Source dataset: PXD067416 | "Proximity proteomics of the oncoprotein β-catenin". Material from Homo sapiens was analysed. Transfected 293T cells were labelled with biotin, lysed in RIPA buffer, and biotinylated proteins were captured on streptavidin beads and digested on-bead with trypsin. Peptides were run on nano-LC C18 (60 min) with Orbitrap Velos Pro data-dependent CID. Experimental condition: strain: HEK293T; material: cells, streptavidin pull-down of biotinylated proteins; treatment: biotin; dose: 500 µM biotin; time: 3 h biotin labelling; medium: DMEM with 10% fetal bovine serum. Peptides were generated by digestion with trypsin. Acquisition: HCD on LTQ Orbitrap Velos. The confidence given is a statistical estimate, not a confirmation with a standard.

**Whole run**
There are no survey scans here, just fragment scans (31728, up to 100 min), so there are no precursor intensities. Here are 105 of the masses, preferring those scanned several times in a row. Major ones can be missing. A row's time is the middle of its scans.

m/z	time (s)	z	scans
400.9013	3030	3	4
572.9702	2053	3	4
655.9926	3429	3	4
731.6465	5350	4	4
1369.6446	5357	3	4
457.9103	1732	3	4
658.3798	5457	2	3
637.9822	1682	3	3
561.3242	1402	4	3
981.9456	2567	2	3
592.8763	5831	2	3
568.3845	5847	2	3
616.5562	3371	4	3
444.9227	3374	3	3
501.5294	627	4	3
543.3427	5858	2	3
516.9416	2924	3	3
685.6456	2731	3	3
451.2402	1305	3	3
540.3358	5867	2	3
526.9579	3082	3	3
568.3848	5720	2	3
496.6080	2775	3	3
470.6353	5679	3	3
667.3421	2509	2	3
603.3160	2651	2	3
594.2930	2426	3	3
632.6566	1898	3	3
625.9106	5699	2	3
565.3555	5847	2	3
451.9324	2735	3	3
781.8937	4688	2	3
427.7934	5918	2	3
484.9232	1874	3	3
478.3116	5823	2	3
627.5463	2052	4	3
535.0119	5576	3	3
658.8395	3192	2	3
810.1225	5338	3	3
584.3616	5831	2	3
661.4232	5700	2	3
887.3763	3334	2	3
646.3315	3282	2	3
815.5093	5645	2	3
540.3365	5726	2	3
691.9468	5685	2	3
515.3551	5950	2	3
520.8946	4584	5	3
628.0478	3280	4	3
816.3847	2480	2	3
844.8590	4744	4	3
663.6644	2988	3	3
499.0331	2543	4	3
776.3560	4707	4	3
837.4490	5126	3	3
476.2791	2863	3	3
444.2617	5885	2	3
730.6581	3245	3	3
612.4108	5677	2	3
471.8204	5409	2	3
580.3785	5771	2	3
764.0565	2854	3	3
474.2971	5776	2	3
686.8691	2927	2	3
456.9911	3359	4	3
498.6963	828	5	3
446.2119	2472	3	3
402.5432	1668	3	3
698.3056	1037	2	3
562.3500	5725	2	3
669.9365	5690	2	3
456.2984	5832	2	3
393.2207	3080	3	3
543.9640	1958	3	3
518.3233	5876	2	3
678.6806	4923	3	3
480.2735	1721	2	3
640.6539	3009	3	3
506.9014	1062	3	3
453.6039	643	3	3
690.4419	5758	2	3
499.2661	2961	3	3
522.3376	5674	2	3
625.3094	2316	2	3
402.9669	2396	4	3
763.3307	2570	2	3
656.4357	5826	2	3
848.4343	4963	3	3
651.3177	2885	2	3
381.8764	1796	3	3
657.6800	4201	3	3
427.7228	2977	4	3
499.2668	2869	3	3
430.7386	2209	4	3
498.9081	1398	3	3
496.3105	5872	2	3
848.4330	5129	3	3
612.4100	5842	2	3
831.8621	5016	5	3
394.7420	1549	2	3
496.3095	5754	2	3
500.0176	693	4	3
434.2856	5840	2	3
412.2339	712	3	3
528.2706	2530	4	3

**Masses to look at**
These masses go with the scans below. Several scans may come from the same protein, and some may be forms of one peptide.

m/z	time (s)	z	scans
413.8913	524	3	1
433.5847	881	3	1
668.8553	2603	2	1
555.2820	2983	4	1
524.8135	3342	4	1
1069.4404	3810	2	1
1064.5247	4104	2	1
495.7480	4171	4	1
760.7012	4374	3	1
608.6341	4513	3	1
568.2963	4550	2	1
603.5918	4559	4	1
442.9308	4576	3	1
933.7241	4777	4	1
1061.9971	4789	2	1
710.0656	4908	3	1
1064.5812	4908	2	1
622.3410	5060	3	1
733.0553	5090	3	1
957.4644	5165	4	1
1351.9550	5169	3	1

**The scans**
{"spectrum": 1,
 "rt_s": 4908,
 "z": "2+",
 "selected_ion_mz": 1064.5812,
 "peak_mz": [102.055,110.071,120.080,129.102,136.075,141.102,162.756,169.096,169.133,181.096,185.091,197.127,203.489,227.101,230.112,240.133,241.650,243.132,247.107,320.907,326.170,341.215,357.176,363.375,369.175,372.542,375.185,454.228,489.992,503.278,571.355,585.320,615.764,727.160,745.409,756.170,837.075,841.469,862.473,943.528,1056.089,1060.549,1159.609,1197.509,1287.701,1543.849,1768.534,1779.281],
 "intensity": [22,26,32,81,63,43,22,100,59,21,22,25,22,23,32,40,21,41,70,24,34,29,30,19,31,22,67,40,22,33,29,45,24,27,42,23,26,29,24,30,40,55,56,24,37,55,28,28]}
Likeliest peptide: ELTQIKQKVDSLLENLEK
Confidence: strong
From: Heterogeneous nuclear ribonucleoproteins C1/C2 (HNRNPC, P07910) (or a close relative)
Fragment assignments:
mz,ion
102.055,a(1)
129.102,y(1)-H2O
243.132,b(2)
326.170,b(3)-H2O
357.176,int LEN
454.228,b(4)-H2O
503.278,y(4)
585.320,b(5)
745.409,y(6)
841.469,b(7)
943.528,y(16) 2+
1056.089,p-NH3 2+
1060.549,y(9)
1159.609,y(10)
1287.701,y(11)
1543.849,y(13)

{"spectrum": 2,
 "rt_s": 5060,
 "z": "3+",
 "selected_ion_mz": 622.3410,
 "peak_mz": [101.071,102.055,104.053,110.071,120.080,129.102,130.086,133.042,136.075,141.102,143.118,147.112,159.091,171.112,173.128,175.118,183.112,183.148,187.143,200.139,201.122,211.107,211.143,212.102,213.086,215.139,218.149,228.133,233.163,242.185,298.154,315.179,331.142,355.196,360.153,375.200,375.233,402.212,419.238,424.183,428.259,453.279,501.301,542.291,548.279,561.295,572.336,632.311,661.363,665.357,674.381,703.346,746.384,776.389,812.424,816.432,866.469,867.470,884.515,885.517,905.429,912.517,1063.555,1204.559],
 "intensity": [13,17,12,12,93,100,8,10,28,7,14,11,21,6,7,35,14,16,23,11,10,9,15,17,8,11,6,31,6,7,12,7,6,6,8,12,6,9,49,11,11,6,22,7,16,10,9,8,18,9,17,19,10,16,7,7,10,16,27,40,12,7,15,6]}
Likeliest peptide: LNFIWKGFINMPSVAK
Confidence: very strong
From: PHD finger protein 3 (PHF3, Q92576)
Fragment assignments:
mz,ion
104.053,imm. M
120.080,imm. F
129.102,y(1)-H2O
130.086,y(1)-NH3
147.112,y(1)
159.091,imm. W
200.139,a(2)
201.122,y(2)-NH3
211.107,b(2)-NH3
218.149,y(2)
228.133,b(2)
355.196,int PSVA
375.200,b(3)
428.259,int IWK
501.301,y(5)
746.384,y(7)
1063.555,y(10)

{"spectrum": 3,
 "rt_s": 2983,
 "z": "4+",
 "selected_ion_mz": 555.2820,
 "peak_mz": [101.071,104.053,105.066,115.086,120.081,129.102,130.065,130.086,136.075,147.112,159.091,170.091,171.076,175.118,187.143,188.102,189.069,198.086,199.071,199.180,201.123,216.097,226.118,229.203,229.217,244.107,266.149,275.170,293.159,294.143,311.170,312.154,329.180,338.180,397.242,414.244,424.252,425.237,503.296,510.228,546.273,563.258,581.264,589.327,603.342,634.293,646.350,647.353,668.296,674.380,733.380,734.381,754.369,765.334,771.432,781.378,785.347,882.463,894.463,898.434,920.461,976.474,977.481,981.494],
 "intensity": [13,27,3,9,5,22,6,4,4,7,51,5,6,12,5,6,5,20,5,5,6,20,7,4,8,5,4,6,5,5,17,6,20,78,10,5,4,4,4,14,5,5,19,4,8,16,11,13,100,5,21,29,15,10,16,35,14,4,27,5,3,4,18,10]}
Likeliest peptide: unidentified
A peptide near this m/z would explain some peaks: MGWSGSGGLGAK [z=2] - y(1) 147.112, b(2) 189.069, y(3) 275.170, y(7) 589.327, y(8) 646.350, y(9) 733.380, y(11) 976.474

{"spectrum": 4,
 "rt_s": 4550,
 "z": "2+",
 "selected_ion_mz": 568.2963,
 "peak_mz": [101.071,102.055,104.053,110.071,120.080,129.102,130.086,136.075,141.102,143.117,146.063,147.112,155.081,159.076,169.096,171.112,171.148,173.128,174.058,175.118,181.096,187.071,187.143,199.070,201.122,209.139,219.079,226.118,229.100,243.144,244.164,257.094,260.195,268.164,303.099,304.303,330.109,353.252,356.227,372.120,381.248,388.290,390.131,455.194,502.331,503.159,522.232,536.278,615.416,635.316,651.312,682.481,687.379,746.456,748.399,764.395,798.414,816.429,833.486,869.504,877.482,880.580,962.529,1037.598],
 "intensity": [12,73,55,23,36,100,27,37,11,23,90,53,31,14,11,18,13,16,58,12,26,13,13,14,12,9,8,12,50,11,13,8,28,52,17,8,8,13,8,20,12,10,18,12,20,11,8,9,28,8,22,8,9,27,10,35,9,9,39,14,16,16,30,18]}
Likeliest peptide: [Acetyl]-MESMLNKLK
Confidence: very strong
From: SCY1-like protein 2 (SCYL2, Q6P3W7)
Fragment assignments:
mz,ion
102.055,imm. E
104.053,imm. M
129.102,y(1)-H2O
130.086,y(1)-NH3
146.063,a(1)
147.112,y(1)
174.058,b(1)
260.195,y(2)
303.099,b(2)
356.227,int LNK
372.120,b(3)-H2O
388.290,y(3)
390.131,b(3)
502.331,y(4)
503.159,b(4)-H2O
615.416,y(5)
746.456,y(6)
833.486,y(7)
962.529,y(8)

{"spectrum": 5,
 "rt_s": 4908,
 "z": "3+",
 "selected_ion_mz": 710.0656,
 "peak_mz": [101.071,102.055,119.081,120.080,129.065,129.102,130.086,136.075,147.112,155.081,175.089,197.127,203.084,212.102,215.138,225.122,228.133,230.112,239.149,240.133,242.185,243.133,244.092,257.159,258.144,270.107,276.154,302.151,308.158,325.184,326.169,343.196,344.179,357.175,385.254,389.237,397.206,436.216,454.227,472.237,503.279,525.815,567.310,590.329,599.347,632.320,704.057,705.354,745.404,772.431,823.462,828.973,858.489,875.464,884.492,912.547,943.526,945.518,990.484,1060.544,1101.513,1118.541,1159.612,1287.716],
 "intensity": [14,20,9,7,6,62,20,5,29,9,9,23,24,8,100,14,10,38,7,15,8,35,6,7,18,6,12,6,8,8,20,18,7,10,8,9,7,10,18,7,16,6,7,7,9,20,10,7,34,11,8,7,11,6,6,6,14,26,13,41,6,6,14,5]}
Same neutral mass as scan 1, at another charge and at about the same time. Shared peaks include that scan's b(2), y(4), y(6), y(9), y(10), y(11) and y(16) 2+.
Likeliest peptide: ELTQIKQKVDSLLENLEK
Confidence: very strong
From: Heterogeneous nuclear ribonucleoproteins C1/C2 (HNRNPC, P07910) (or a close relative)
Fragment assignments:
mz,ion
101.071,imm. Q
102.055,a(1)
129.102,y(1)-H2O
130.086,y(1)-NH3
147.112,y(1)
212.102,int TQ-H2O
215.138,a(2)
225.122,b(2)-H2O
228.133,int NL
230.112,int TQ
242.185,int IK
243.133,b(2)
244.092,int EN
257.159,int KQ
258.144,y(2)-H2O
276.154,y(2)
325.184,int LTQ-H2O
326.169,b(3)-H2O
343.196,int LTQ
344.179,b(3)
357.175,int LEN
385.254,int KQK
389.237,y(3)
454.227,b(4)-H2O
472.237,b(4)
503.279,y(4)
525.815,b(9)-H2O 2+
567.310,b(5)-H2O
632.320,y(5)
704.057,p-H2O 3+
745.404,y(6)
772.431,y(13) 2+
823.462,b(7)-H2O
828.973,y(14) 2+
858.489,y(7)
884.492,y(15)-NH3 2+
943.526,y(16) 2+
945.518,y(8)
1060.544,y(9)
1159.612,y(10)
1287.716,y(11)
Likely also present: MAVQDAVDALMQK [z=2] - b(2) 203.084, b(3) 302.151, y(5) 590.329, y(6) 705.354, y(8) 875.464, y(9) 990.484, y(10) 1118.541

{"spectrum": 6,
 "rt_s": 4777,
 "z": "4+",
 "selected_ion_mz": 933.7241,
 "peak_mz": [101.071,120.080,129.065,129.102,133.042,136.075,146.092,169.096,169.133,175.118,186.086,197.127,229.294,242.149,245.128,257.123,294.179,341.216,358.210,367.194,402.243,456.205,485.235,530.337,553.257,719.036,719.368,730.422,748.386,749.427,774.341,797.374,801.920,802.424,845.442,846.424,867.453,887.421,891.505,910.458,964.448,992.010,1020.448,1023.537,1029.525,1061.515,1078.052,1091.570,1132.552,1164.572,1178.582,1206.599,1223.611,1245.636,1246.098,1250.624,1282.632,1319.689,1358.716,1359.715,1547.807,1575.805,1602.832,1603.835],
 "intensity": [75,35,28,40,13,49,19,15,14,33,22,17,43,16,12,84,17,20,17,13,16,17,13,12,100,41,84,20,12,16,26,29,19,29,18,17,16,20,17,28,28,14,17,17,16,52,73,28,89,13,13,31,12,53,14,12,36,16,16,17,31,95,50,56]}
Likeliest peptide: AGQLDAEAAGLREPPVPPATADPFLLAESDEAKVQR as its M+2 isotope
Confidence: strong
From: Leucine zipper putative tumor suppressor 2 (LZTS2, Q9BRK4)
Fragment assignments:
mz,ion
101.071,a(2)
120.080,imm. F
129.065,b(2)
169.096,int PA
169.133,int PV-CO
175.118,y(1)
186.086,int GQ
197.127,int PV
242.149,int QL
245.128,int PF
257.123,b(3)
294.179,int PPV
358.210,int PFL
367.194,int PPAT
402.243,y(3)
456.205,int PATAD
485.235,b(5)
530.337,y(4)
553.257,int PPATAD
719.036,y(20) 3+
719.368,y(20) 3+ isotope
730.422,y(6)
801.920,y(14) 2+
802.424,y(14) 2+ isotope
845.442,y(7)
1029.525,y(19) 2+
1061.515,y(9)
1078.052,y(20) 2+
1132.552,y(10)
1245.636,y(11)
1282.632,b(13)
1358.716,y(12)
1359.715,y(12) isotope
1547.807,a(16)
1575.805,b(16)
1602.832,y(14)
1603.835,y(14) isotope

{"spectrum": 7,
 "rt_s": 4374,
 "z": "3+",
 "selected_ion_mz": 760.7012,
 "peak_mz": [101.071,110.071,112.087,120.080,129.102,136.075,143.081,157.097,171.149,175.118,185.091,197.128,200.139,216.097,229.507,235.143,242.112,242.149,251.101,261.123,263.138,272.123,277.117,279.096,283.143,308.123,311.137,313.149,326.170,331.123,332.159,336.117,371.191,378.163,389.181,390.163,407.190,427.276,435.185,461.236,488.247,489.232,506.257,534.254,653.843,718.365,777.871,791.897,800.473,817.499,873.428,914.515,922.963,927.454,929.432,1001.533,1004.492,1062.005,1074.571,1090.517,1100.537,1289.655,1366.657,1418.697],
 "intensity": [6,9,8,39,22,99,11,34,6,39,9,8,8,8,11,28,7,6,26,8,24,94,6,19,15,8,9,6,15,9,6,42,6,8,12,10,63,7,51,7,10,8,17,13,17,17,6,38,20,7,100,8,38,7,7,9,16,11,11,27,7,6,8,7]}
Likeliest peptide: VGDYVYFENSSSNPYLIRR as its M+1 isotope
Confidence: strong
From: Metastasis-associated protein MTA1 (MTA1, Q13330) (or a close relative)
Fragment assignments:
mz,ion
112.087,imm. R-NH3
120.080,imm. F
129.102,a(2)
136.075,imm. Y
157.097,b(2)
175.118,y(1)
235.143,int YV-CO
251.101,int DY-CO
261.123,int PY
263.138,int YV
272.123,b(3)
277.117,int FE
279.096,int DY
283.143,int YF-CO
311.137,int YF
331.123,int ENS
336.117,int GDY
378.163,int DYV
407.190,a(4)
427.276,y(3)-NH3
435.185,b(4)
488.247,int NPYL
506.257,a(5)
534.254,b(5)
653.843,y(11) 2+
718.365,y(12) 2+
791.897,y(13) 2+
800.473,y(6)-NH3
817.499,y(6)
873.428,y(14) 2+
914.515,y(7)-NH3
922.963,y(15) 2+
1004.492,y(16) 2+
1062.005,y(17) 2+
1090.517,y(18) 2+
1289.655,y(11)-NH3
1418.697,y(12)-NH3

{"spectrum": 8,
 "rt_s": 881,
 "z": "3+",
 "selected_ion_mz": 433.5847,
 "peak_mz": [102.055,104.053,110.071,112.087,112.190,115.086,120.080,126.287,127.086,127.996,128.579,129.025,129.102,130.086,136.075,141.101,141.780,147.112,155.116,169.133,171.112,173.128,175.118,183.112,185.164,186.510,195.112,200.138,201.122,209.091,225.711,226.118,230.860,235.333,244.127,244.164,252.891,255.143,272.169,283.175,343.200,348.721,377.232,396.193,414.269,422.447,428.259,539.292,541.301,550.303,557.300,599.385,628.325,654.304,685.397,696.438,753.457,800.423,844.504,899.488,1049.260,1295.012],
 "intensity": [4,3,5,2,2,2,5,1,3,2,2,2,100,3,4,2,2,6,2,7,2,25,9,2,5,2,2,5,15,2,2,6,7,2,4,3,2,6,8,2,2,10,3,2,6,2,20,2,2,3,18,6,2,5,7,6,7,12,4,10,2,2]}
Likeliest peptide: AKSIVDKEGVPR
Confidence: very strong
From: Eukaryotic translation initiation factor 3 subunit C (EIF3C, Q99613) (or a close relative)
Fragment assignments:
mz,ion
102.055,imm. E
112.087,imm. R-NH3
175.118,y(1)
183.112,b(2)-NH3
200.138,b(2)
255.143,y(2)-NH3
272.169,y(2)
343.200,y(6) 2+
428.259,y(4)
539.292,y(5)-H2O
541.301,y(10)-H2O 2+
550.303,y(10) 2+
557.300,y(5)
685.397,y(6)
800.423,y(7)
899.488,y(8)

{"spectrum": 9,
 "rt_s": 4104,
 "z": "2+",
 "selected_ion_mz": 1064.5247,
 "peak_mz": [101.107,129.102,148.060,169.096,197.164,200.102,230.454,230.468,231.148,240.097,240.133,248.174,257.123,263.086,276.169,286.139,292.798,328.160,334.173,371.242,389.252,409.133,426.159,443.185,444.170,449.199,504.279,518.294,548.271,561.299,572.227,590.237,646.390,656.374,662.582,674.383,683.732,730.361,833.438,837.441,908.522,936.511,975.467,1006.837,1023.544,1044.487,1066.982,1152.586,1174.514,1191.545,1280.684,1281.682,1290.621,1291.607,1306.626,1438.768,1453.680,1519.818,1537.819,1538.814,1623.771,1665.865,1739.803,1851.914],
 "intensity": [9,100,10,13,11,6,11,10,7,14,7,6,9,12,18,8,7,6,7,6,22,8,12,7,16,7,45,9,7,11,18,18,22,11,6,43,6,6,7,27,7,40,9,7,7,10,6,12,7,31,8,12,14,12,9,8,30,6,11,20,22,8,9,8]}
Likeliest peptide: KFLDGIYVSEKGTVQQADE as its M+1 isotope
Confidence: strong
From: Large ribosomal subunit protein uL6 (RPL9, P32969)
Fragment assignments:
mz,ion
101.107,a(1)
148.060,y(1)
200.102,int QA
248.174,a(2)
257.123,int QQ
263.086,y(2)
276.169,b(2)
286.139,int LDG
328.160,int QQA
334.173,int GIY
371.242,b(3)-H2O
389.252,b(3)
443.185,int QQAD
444.170,y(4)-H2O
449.199,int DGIY
504.279,b(4)
561.299,b(5)
572.227,y(5)-H2O
590.237,y(5)
646.390,a(6)
656.374,b(6)-H2O
674.383,b(6)
833.438,b(15) 2+
837.441,b(7)
908.522,a(8)
936.511,b(8)
975.467,y(9)
1023.544,b(9)
1152.586,b(10)
1174.514,y(11)-NH3
1191.545,y(11)
1280.684,b(11)
1281.682,b(11) isotope
1290.621,y(12)
1291.607,y(12) isotope
1438.768,b(13)
1453.680,y(13)
1519.818,b(14)-H2O
1537.819,b(14)
1538.814,b(14) isotope
1623.771,y(15)
1665.865,b(15)

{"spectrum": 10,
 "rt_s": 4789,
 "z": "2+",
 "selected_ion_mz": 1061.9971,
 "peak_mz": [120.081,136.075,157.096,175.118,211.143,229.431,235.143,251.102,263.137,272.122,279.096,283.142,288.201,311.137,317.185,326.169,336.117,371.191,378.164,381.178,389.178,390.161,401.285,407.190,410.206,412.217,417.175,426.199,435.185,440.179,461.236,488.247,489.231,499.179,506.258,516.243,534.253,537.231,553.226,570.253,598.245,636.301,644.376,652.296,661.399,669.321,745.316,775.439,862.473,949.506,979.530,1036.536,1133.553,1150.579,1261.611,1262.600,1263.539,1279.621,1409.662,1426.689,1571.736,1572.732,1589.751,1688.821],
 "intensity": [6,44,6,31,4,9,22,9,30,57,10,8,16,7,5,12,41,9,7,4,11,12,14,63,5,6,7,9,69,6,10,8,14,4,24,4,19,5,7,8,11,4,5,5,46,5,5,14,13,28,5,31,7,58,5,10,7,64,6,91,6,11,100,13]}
Likeliest peptide: VGDYVYFENSSSNPYLIR
Confidence: strong
From: Metastasis-associated protein MTA1 (MTA1, Q13330) (or a close relative)
Fragment assignments:
mz,ion
120.081,imm. F
136.075,imm. Y
157.096,b(2)
175.118,y(1)
235.143,int YV-CO
251.102,int DY-CO
263.137,int YV
272.122,b(3)
279.096,int DY
283.142,int YF-CO
288.201,y(2)
311.137,int YF
336.117,int GDY
378.164,int DYV
401.285,y(3)
407.190,a(4)
410.206,int VYF
417.175,b(4)-H2O
426.199,int YVY
435.185,b(4)
440.179,int YFE
488.247,int NPYL
506.258,a(5)
516.243,b(5)-H2O
534.253,b(5)
644.376,y(5)-NH3
661.399,y(5)
775.439,y(6)
862.473,y(7)
949.506,y(8)
1036.536,y(9)
1133.553,y(10)-NH3
1150.579,y(10)
1261.611,y(11)-H2O
1262.600,y(11)-NH3
1279.621,y(11)
1409.662,y(12)-NH3
1426.689,y(12)
1571.736,y(13)-H2O
1572.732,y(13)-NH3
1589.751,y(13)
1688.821,y(14)

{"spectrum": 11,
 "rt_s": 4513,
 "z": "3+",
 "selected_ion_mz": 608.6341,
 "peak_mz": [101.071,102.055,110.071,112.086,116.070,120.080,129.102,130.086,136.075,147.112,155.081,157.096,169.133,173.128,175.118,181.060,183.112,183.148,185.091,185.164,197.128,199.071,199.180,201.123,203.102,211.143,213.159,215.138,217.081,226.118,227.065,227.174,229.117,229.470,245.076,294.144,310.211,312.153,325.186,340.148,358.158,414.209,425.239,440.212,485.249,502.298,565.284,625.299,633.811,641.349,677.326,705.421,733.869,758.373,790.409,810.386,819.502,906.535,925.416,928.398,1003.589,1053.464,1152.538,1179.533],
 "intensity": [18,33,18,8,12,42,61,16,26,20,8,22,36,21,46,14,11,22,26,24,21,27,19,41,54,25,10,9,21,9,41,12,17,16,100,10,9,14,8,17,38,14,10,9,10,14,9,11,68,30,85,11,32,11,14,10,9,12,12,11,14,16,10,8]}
Likeliest peptide: EDLLSPVQDADRFYR
Confidence: very strong
From: SLIT and NTRK-like protein 5 (SLITRK5, O94991)
Fragment assignments:
mz,ion
101.071,imm. Q
102.055,a(1)
112.086,imm. R-NH3
120.080,imm. F
136.075,imm. Y
157.096,int SP-CO
169.133,int PV-CO
173.128,int LS-CO
175.118,y(1)
183.112,int LS-H2O
185.091,int SP
197.128,int PV
199.180,int LL-CO
201.123,int LS
217.081,a(2)
227.065,b(2)-H2O
227.174,int LL
229.117,int DL
245.076,b(2)
325.186,int PVQ
340.148,b(3)-H2O
358.158,b(3)
414.209,y(6) 2+
440.212,int PVQD
485.249,y(3)
625.299,y(10)-NH3 2+
633.811,y(10) 2+
641.349,y(4)
677.326,y(11) 2+
733.869,y(12) 2+
790.409,y(13) 2+
810.386,y(6)-NH3
925.416,y(7)-NH3
1053.464,y(8)-NH3
1152.538,y(9)-NH3

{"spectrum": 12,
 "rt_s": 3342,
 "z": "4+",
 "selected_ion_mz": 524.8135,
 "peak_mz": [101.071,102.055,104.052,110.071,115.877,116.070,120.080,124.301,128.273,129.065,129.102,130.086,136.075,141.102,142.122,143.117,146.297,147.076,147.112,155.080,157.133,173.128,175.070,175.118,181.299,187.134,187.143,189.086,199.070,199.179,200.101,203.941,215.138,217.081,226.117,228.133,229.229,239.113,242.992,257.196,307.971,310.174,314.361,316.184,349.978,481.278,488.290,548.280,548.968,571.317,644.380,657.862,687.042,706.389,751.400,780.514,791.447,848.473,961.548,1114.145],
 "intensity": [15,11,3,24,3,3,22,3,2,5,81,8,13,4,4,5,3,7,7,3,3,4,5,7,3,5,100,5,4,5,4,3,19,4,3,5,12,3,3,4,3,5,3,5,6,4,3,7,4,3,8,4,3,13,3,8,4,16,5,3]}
Likeliest peptide: TITLKKPPGAQLGFNIRGGK
Confidence: strong
From: PDZ domain-containing protein 11 (PDZD11, Q5EBL8)
Fragment assignments:
mz,ion
101.071,imm. Q
120.080,imm. F
129.065,int GA
129.102,y(1)-H2O
130.086,y(1)-NH3
147.112,y(1)
155.080,int PG
187.143,a(2)
200.101,int AQ
215.138,b(2)
226.117,int PGA
228.133,int NI
257.196,int KK
316.184,b(3)
481.278,y(9) 2+
644.380,y(6)
657.862,y(13) 2+
706.389,y(14) 2+
791.447,y(7)
848.473,y(8)
961.548,y(9)

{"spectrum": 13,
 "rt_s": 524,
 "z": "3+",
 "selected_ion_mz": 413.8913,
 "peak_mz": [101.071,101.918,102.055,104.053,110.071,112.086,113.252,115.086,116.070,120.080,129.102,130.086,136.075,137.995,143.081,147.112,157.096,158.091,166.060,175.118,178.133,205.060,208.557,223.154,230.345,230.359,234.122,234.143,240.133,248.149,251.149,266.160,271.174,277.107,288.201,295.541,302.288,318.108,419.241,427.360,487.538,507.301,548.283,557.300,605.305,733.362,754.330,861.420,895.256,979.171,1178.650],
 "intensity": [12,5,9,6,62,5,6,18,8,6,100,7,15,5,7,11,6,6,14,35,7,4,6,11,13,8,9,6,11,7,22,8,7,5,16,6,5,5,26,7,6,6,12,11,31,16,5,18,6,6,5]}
Likeliest peptide: LHKQQGEMLR
Confidence: very strong
From: Zinc finger protein 318 (ZNF318, Q5VUA4)
Fragment assignments:
mz,ion
101.071,imm. Q
102.055,imm. E
104.053,imm. M
110.071,imm. H
112.086,imm. R-NH3
158.091,y(1)-NH3
175.118,y(1)
223.154,a(2)
251.149,b(2)
266.160,int HK
271.174,y(2)-NH3
288.201,y(2)
318.108,int GEM
419.241,y(3)
507.301,b(4)
548.283,y(4)
605.305,y(5)
733.362,y(6)
861.420,y(7)

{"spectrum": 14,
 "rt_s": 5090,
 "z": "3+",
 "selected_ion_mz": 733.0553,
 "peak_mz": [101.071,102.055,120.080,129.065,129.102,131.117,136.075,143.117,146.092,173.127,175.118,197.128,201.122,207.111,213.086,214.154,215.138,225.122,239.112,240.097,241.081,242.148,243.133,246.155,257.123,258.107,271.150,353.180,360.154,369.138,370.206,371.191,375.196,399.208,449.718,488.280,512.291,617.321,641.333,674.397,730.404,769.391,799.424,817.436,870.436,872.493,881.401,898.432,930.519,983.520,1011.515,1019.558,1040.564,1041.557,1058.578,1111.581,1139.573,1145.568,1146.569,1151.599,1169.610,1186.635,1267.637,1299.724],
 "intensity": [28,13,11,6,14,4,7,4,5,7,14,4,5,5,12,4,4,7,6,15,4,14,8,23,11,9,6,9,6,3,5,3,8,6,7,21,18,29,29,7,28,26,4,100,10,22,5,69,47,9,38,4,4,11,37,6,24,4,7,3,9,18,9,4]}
Likeliest peptide: NRQLEQELQQLSLELEAR
Confidence: very strong
From: Leucine zipper putative tumor suppressor 2 (LZTS2, Q9BRK4)
Fragment assignments:
mz,ion
101.071,imm. Q
102.055,imm. E
173.127,int LS-CO
175.118,y(1)
201.122,int LS
214.154,int QL-CO
215.138,int LE-CO
225.122,int LE-H2O
240.097,int EQ-H2O
242.148,int QL
243.133,int LE
246.155,y(2)
257.123,int QQ
258.107,int EQ
271.150,b(2)
353.180,int QLE-H2O
370.206,int LQQ
371.191,int QLE
375.196,y(3)
399.208,b(3)
449.718,b(7) 2+
488.280,y(4)
512.291,b(4)
617.321,y(5)
641.333,b(5)
730.404,y(6)
769.391,b(6)
799.424,y(7)-H2O
817.436,y(7)
870.436,a(7)
881.401,b(7)-NH3
898.432,b(7)
930.519,y(8)
983.520,a(8)
1011.515,b(8)
1040.564,y(9)-H2O
1041.557,y(9)-NH3
1058.578,y(9)
1111.581,a(9)
1139.573,b(9)
1169.610,y(10)-NH3
1186.635,y(10)
1267.637,b(10)
1299.724,y(11)

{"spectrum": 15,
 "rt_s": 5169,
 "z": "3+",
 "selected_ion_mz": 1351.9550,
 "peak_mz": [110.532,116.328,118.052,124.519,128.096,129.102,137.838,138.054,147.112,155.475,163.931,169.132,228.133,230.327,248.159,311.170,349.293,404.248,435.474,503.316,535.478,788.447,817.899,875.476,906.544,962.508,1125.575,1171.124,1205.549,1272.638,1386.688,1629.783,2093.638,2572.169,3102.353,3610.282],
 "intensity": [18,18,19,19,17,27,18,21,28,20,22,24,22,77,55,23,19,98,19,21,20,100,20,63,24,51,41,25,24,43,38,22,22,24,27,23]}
Likeliest peptide: NLTNGLNANMGFQTSGFNMPVNTN[Deamidated]QNFYSSPSTVGVTK as its M+1 isotope
Confidence: very weak
Could also be: NLTN[Deamidated]GLNANMGFQTSGFNMPVNTNQNFYSSPSTVGVTK as its M+1 isotope (very weak); NLTNGLNANMGFQTSGFNMPVNTNQNFYSSPSTVGVTK as its M+2 isotope (very weak); NLTNGLNANMGFQTSGFNMPVNTNQ[Deamidated]NFYSSPSTVGVTK as its M+1 isotope (very weak)
Deamidation and a 13C precursor both add about 1 Da.
From: SCY1-like protein 2 (SCYL2, Q6P3W7), if the peptide is right
Fragment assignments (best match):
mz,ion
129.102,y(1)-H2O
147.112,y(1)
228.133,b(2)
248.159,y(2)
311.170,b(3)-H2O
404.248,y(4)
503.316,y(5)
788.447,y(8)
875.476,y(9)
962.508,y(10)
1125.575,y(11)
1272.638,y(12)
1386.688,y(13)

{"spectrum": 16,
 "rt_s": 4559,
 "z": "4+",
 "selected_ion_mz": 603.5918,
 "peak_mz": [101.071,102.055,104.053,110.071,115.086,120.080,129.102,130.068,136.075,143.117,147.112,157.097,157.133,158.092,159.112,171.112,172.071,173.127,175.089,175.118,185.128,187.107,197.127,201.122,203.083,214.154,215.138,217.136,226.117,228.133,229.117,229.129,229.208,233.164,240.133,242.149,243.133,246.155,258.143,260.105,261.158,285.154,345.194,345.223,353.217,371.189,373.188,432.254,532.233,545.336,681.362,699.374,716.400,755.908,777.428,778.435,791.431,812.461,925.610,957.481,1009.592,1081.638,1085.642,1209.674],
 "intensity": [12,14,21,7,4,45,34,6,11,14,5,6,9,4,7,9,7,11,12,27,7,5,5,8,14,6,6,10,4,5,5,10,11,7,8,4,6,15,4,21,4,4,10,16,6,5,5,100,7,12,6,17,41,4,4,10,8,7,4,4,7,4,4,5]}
Likeliest peptide: MAGLEAQKRPLMLAALNGLSVAR as its M+1 isotope
Confidence: very strong
From: Tyrosine-protein phosphatase non-receptor type 14 (PTPN14, Q15678)
Fragment assignments:
mz,ion
101.071,imm. Q
102.055,imm. E
104.053,imm. M
143.117,int GL-CO
157.133,int LA-CO
158.092,y(1)-NH3
159.112,int SV-CO
171.112,int GL
172.071,int NG
173.127,int LS-CO
175.089,a(2)
175.118,y(1)
185.128,int LA
187.107,int SV
201.122,int LS
203.083,b(2)
215.138,int LE-CO
228.133,int LN
229.129,y(2)-NH3
240.133,int GLS-H2O
242.149,int AGL
243.133,int LE
246.155,y(2)
258.143,int GLS
260.105,b(3)
285.154,int LNG
345.194,a(4)
345.223,y(3)
371.189,int AGLE
373.188,b(4)
432.254,y(4)
545.336,y(5)
699.374,y(7)-NH3
716.400,y(7)
755.908,b(14) 2+
791.431,b(15) 2+
812.461,y(8)-NH3

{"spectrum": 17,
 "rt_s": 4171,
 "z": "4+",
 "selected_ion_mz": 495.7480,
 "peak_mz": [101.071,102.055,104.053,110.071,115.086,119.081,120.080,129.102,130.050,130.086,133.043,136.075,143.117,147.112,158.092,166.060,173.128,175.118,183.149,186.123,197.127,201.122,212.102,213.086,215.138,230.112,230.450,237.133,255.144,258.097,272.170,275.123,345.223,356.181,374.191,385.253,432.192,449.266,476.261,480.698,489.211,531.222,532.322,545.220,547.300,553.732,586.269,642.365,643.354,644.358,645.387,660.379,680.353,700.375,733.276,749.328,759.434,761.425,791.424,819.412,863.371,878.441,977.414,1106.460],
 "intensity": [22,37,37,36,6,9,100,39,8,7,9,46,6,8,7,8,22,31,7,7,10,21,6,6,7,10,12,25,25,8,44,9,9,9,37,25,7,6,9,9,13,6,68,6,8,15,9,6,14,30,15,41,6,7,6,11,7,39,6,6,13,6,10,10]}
Likeliest peptide: VHHPDYNNELTQFLPR
Confidence: very strong
From: PDZ domain-containing protein 11 (PDZD11, Q5EBL8)
Fragment assignments:
mz,ion
101.071,imm. Q
102.055,imm. E
110.071,imm. H
120.080,imm. F
136.075,imm. Y
158.092,y(1)-NH3
175.118,y(1)
197.127,int LT-H2O
212.102,int TQ-H2O
213.086,int PD
215.138,int LT
230.112,int TQ
237.133,b(2)
255.144,y(2)-NH3
272.170,y(2)
275.123,int HH
356.181,b(3)-H2O
374.191,b(3)
385.253,y(3)
432.192,b(7) 2+
480.698,b(8)-NH3 2+
489.211,b(8) 2+
532.322,y(4)
545.220,b(9)-NH3 2+
553.732,b(9) 2+
586.269,b(5)
643.354,y(5)-NH3
660.379,y(5)
733.276,int PDYNNE
749.328,b(6)
761.425,y(6)
863.371,b(7)
977.414,b(8)
1106.460,b(9)

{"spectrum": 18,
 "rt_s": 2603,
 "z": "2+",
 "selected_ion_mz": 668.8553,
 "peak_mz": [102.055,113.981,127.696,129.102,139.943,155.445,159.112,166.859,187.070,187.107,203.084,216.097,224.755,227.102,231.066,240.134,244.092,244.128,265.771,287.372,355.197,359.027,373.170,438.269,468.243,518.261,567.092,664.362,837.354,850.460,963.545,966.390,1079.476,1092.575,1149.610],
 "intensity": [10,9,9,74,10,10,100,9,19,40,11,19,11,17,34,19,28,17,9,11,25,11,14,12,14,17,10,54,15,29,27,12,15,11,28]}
Likeliest peptide: SVGELSVPEKYK as its M+1 isotope
Confidence: very strong
From: Erythroid differentiation-related factor 1 (EDRF1, Q3B7T1)
Fragment assignments:
mz,ion
102.055,imm. E
129.102,y(1)-H2O
159.112,a(2)
187.070,int GE
187.107,b(2)
227.102,int PE
244.128,b(3)
355.197,int PEK
373.170,b(4)
438.269,y(3)
468.243,b(5)-H2O
518.261,int PEKY
664.362,y(5)
850.460,y(7)
963.545,y(8)
1149.610,y(10)

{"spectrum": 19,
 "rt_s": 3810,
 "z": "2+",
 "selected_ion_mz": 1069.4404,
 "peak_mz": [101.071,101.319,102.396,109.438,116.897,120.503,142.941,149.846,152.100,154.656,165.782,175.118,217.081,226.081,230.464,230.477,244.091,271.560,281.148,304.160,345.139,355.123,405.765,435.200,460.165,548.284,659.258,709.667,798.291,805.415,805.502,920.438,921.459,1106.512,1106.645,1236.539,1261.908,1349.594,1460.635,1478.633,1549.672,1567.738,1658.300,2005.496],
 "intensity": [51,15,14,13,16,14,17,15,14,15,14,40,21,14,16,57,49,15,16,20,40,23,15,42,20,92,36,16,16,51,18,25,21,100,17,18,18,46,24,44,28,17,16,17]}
Likeliest peptide: SEQDQAENEGEDSAVLMER as its M+1 isotope
Confidence: very weak
Could also be: SEQDQ[Deamidated]AENEGEDSAVLMER (very weak)
From: Eukaryotic translation initiation factor 3 subunit C (EIF3C, Q99613) (or a close relative), if the peptide is right
Fragment assignments (best match):
mz,ion
101.071,imm. Q
175.118,y(1)
217.081,b(2)
244.091,int QD
304.160,y(2)
345.139,b(3)
435.200,y(3)
460.165,b(4)
548.284,y(4)
659.258,b(6)
805.415,y(7)
920.438,y(8)
1106.512,y(10)
1349.594,y(12)
1460.635,y(13)-H2O
1478.633,y(13)
1549.672,y(14)

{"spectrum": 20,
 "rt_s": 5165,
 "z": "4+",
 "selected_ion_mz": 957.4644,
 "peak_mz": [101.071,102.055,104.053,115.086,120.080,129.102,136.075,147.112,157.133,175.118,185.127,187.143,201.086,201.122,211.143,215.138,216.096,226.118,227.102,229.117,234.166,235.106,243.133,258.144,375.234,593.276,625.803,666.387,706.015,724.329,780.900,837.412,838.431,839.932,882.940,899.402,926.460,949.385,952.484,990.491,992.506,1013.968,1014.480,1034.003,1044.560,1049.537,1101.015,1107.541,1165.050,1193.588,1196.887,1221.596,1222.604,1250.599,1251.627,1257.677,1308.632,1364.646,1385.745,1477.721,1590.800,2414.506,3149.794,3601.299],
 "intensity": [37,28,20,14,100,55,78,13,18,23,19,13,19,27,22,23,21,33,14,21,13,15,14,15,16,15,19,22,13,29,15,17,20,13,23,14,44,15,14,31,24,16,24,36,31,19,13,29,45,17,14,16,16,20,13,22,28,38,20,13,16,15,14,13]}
Likeliest peptide: LAYSSAMLSSAESSLDFSQSSSLLNGGSGPGGDYKLSR
Confidence: strong
From: Neurofilament medium polypeptide (NEFM, P07197)
Fragment assignments:
mz,ion
101.071,imm. Q
102.055,imm. E
104.053,imm. M
120.080,imm. F
136.075,imm. Y
157.133,a(2)
175.118,y(1)
185.127,b(2)
201.086,int AE
201.122,int LS
216.096,int SQ
229.117,int LD
235.106,int AY
375.234,y(3)
593.276,b(6)
625.803,y(13) 2+
666.387,y(5)
724.329,b(7)
837.412,b(8)
838.431,y(7)
882.940,y(18) 2+
926.460,y(19) 2+
990.491,y(20) 2+
992.506,y(9)
1034.003,y(21) 2+
1049.537,y(10)
1107.541,y(22) 2+
1165.050,y(23) 2+
1193.588,y(12)
1221.596,y(24) 2+
1250.599,y(13)
1308.632,y(26) 2+
1364.646,y(14)
1477.721,y(15)
1590.800,y(16)

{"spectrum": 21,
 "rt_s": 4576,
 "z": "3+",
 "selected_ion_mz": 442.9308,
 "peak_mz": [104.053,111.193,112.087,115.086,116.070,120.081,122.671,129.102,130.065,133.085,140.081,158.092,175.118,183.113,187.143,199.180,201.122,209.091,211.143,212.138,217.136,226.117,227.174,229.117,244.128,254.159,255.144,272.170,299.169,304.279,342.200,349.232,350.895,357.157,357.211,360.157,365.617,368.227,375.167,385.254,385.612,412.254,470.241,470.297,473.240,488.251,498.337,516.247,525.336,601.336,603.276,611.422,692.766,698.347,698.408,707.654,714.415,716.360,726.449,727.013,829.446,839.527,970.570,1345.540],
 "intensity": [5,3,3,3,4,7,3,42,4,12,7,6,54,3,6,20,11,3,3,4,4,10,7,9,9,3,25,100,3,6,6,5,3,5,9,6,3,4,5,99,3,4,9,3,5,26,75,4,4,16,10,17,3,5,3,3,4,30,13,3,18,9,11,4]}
Likeliest peptide: LDKMIDLIIPR
Confidence: very strong
From: Delta-1-pyrroline-5-carboxylate synthase (ALDH18A1, P54886)
Fragment assignments:
mz,ion
104.053,imm. M
112.087,imm. R-NH3
158.092,y(1)-NH3
175.118,y(1)
199.180,int LI-CO
201.122,a(2)
211.143,int IP
227.174,int LI
229.117,b(2)
244.128,int DK
254.159,y(2)-H2O
255.144,y(2)-NH3
272.170,y(2)
342.200,int IDL
357.211,b(3)
360.157,int MID
368.227,y(3)-NH3
375.167,int DKM
385.254,y(3)
470.241,b(4)-H2O
473.240,int MIDL
488.251,b(4)
498.337,y(4)
601.336,b(5)
611.422,y(5)
698.347,b(6)-H2O
716.360,b(6)
726.449,y(6)
829.446,b(7)
839.527,y(7)
970.570,y(8)

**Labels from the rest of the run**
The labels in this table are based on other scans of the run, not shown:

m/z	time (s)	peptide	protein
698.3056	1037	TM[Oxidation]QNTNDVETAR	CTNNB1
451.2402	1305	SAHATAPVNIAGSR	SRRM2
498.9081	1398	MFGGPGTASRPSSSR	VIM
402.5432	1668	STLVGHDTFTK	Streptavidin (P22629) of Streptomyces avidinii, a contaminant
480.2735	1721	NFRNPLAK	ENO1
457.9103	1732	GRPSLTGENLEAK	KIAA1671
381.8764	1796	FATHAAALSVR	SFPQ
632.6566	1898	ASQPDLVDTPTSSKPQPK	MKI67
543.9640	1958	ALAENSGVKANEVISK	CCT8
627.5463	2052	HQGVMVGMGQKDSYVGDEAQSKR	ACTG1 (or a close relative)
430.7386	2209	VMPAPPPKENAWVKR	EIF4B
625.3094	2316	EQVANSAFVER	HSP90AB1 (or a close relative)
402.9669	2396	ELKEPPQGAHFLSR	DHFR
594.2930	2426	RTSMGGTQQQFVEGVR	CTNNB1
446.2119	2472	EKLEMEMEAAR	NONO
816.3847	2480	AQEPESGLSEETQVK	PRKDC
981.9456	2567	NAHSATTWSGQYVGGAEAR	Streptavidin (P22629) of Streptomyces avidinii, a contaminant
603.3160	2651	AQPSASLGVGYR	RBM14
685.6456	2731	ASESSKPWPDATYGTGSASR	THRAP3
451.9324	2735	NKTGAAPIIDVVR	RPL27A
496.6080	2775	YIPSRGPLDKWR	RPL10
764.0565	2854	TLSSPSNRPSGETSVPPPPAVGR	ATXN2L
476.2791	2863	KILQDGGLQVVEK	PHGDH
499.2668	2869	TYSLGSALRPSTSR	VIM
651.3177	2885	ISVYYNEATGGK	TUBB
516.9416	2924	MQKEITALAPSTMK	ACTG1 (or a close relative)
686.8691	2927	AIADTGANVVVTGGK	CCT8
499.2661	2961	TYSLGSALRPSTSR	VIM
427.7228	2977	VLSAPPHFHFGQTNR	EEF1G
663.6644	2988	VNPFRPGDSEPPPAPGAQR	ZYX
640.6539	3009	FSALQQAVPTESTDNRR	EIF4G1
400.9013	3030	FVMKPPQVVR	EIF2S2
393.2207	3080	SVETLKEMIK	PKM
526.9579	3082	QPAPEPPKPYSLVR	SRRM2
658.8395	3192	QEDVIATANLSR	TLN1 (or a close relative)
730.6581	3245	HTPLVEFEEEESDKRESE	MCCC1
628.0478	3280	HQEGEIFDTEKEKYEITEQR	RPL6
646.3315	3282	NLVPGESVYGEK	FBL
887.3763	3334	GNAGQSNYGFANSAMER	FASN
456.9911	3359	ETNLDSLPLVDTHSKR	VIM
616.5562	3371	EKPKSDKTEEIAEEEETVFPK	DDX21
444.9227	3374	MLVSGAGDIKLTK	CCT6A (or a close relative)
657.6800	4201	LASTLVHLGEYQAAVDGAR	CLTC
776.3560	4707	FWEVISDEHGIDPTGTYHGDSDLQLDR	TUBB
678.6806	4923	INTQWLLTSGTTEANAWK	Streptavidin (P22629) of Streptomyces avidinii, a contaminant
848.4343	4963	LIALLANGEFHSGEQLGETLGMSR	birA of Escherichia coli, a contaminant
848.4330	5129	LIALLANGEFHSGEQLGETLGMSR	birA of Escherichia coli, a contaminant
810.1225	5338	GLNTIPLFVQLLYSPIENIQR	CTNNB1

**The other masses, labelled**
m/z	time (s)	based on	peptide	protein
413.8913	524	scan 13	LHKQQGEMLR	ZNF318
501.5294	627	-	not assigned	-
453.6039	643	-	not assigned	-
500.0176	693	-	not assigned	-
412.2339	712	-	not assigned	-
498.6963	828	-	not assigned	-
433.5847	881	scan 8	AKSIVDKEGVPR	EIF3C (or a close relative)
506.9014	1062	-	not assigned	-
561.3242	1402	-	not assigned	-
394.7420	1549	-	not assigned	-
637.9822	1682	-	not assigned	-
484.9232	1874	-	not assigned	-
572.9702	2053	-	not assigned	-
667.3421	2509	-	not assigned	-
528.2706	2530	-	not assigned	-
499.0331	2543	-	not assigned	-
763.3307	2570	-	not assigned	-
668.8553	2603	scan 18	SVGELSVPEKYK as its M+1 isotope	EDRF1
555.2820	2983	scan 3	not assigned	-
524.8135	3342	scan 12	TITLKKPPGAQLGFNIRGGK	PDZD11
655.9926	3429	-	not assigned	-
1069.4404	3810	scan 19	SEQDQAENEGEDSAVLMER as its M+1 isotope (only a guess)	EIF3C (or a close relative), if the peptide is right
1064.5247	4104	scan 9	KFLDGIYVSEKGTVQQADE as its M+1 isotope	RPL9
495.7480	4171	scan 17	VHHPDYNNELTQFLPR	PDZD11
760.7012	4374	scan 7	VGDYVYFENSSSNPYLIRR as its M+1 isotope	MTA1 (or a close relative)
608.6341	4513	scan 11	EDLLSPVQDADRFYR	SLITRK5
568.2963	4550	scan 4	[Acetyl]-MESMLNKLK	SCYL2
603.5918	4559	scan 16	MAGLEAQKRPLMLAALNGLSVAR as its M+1 isotope	PTPN14
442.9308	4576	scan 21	LDKMIDLIIPR	ALDH18A1
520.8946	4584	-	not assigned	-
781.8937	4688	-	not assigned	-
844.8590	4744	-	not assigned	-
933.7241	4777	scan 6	AGQLDAEAAGLREPPVPPATADPFLLAESDEAKVQR as its M+2 isotope	LZTS2
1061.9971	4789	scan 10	VGDYVYFENSSSNPYLIR	MTA1 (or a close relative)
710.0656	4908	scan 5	ELTQIKQKVDSLLENLEK	HNRNPC (or a close relative)
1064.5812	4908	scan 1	ELTQIKQKVDSLLENLEK	HNRNPC (or a close relative)
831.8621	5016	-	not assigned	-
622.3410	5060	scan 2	LNFIWKGFINMPSVAK	PHF3
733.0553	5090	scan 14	NRQLEQELQQLSLELEAR	LZTS2
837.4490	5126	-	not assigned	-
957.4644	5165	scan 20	LAYSSAMLSSAESSLDFSQSSSLLNGGSGPGGDYKLSR	NEFM
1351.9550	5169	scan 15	NLTNGLNANMGFQTSGFNMPVNTN[Deamidated]QNFYSSPSTVGVTK as its M+1 isotope (only a guess)	SCYL2, if the peptide is right
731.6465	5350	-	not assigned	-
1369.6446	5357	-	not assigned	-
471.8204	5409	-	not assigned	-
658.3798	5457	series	likely an ethoxylated polymer, one of a series 44.026 Da apart in neutral mass	-
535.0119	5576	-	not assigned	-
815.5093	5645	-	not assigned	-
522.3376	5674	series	likely an ethoxylated polymer, one of a series 44.026 Da apart in neutral mass	-
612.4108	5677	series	likely an ethoxylated polymer, one of a series 44.026 Da apart in neutral mass	-
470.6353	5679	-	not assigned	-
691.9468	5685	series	likely an ethoxylated polymer, one of a series 44.026 Da apart in neutral mass	-
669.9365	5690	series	likely an ethoxylated polymer, one of a series 44.026 Da apart in neutral mass	-
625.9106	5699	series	likely an ethoxylated polymer, one of a series 44.026 Da apart in neutral mass	-
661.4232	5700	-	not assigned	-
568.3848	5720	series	likely an ethoxylated polymer, one of a series 44.026 Da apart in neutral mass	-
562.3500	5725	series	likely an ethoxylated polymer, one of a series 44.026 Da apart in neutral mass	-
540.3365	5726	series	likely an ethoxylated polymer, one of a series 44.026 Da apart in neutral mass	-
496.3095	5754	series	likely an ethoxylated polymer, one of a series 44.026 Da apart in neutral mass	-
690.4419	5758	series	likely an ethoxylated polymer, one of a series 44.026 Da apart in neutral mass	-
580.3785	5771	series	likely an ethoxylated polymer, one of a series 44.026 Da apart in neutral mass	-
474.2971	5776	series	likely an ethoxylated polymer, one of a series 44.026 Da apart in neutral mass	-
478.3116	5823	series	likely an ethoxylated polymer, one of a series 44.026 Da apart in neutral mass	-
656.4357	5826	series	likely an ethoxylated polymer, one of a series 44.026 Da apart in neutral mass	-
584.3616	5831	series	likely an ethoxylated polymer, one of a series 44.026 Da apart in neutral mass	-
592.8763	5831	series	likely an ethoxylated polymer, one of a series 44.026 Da apart in neutral mass	-
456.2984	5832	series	likely an ethoxylated polymer, one of a series 44.026 Da apart in neutral mass	-
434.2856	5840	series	likely an ethoxylated polymer, one of a series 44.026 Da apart in neutral mass	-
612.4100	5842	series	likely an ethoxylated polymer, one of a series 44.026 Da apart in neutral mass	-
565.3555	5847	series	likely an ethoxylated polymer, one of a series 44.026 Da apart in neutral mass	-
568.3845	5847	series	likely an ethoxylated polymer, one of a series 44.026 Da apart in neutral mass	-
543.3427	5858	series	likely an ethoxylated polymer, one of a series 44.026 Da apart in neutral mass	-
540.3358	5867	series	likely an ethoxylated polymer, one of a series 44.026 Da apart in neutral mass	-
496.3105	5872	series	likely an ethoxylated polymer, one of a series 44.026 Da apart in neutral mass	-
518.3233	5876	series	likely an ethoxylated polymer, one of a series 44.026 Da apart in neutral mass	-
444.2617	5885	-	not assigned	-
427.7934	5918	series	likely an ethoxylated polymer, one of a series 44.026 Da apart in neutral mass	-
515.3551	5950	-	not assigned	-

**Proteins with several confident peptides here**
- Scans 6 and 14: 2 peptides of Leucine zipper putative tumor suppressor 2 (LZTS2, Q9BRK4). These scans cover residues 527-562 and 628-645 of its 669 residues.
- Scans 7 and 10: 2 peptides of Metastasis-associated protein MTA1 (MTA1, Q13330). These scans cover residues 8-26 of its 715 residues. Each could also come from a close relative.
- Scans 12 and 17: 2 peptides of PDZ domain-containing protein 11 (PDZD11, Q5EBL8). These scans cover residues 31-66 of its 140 residues.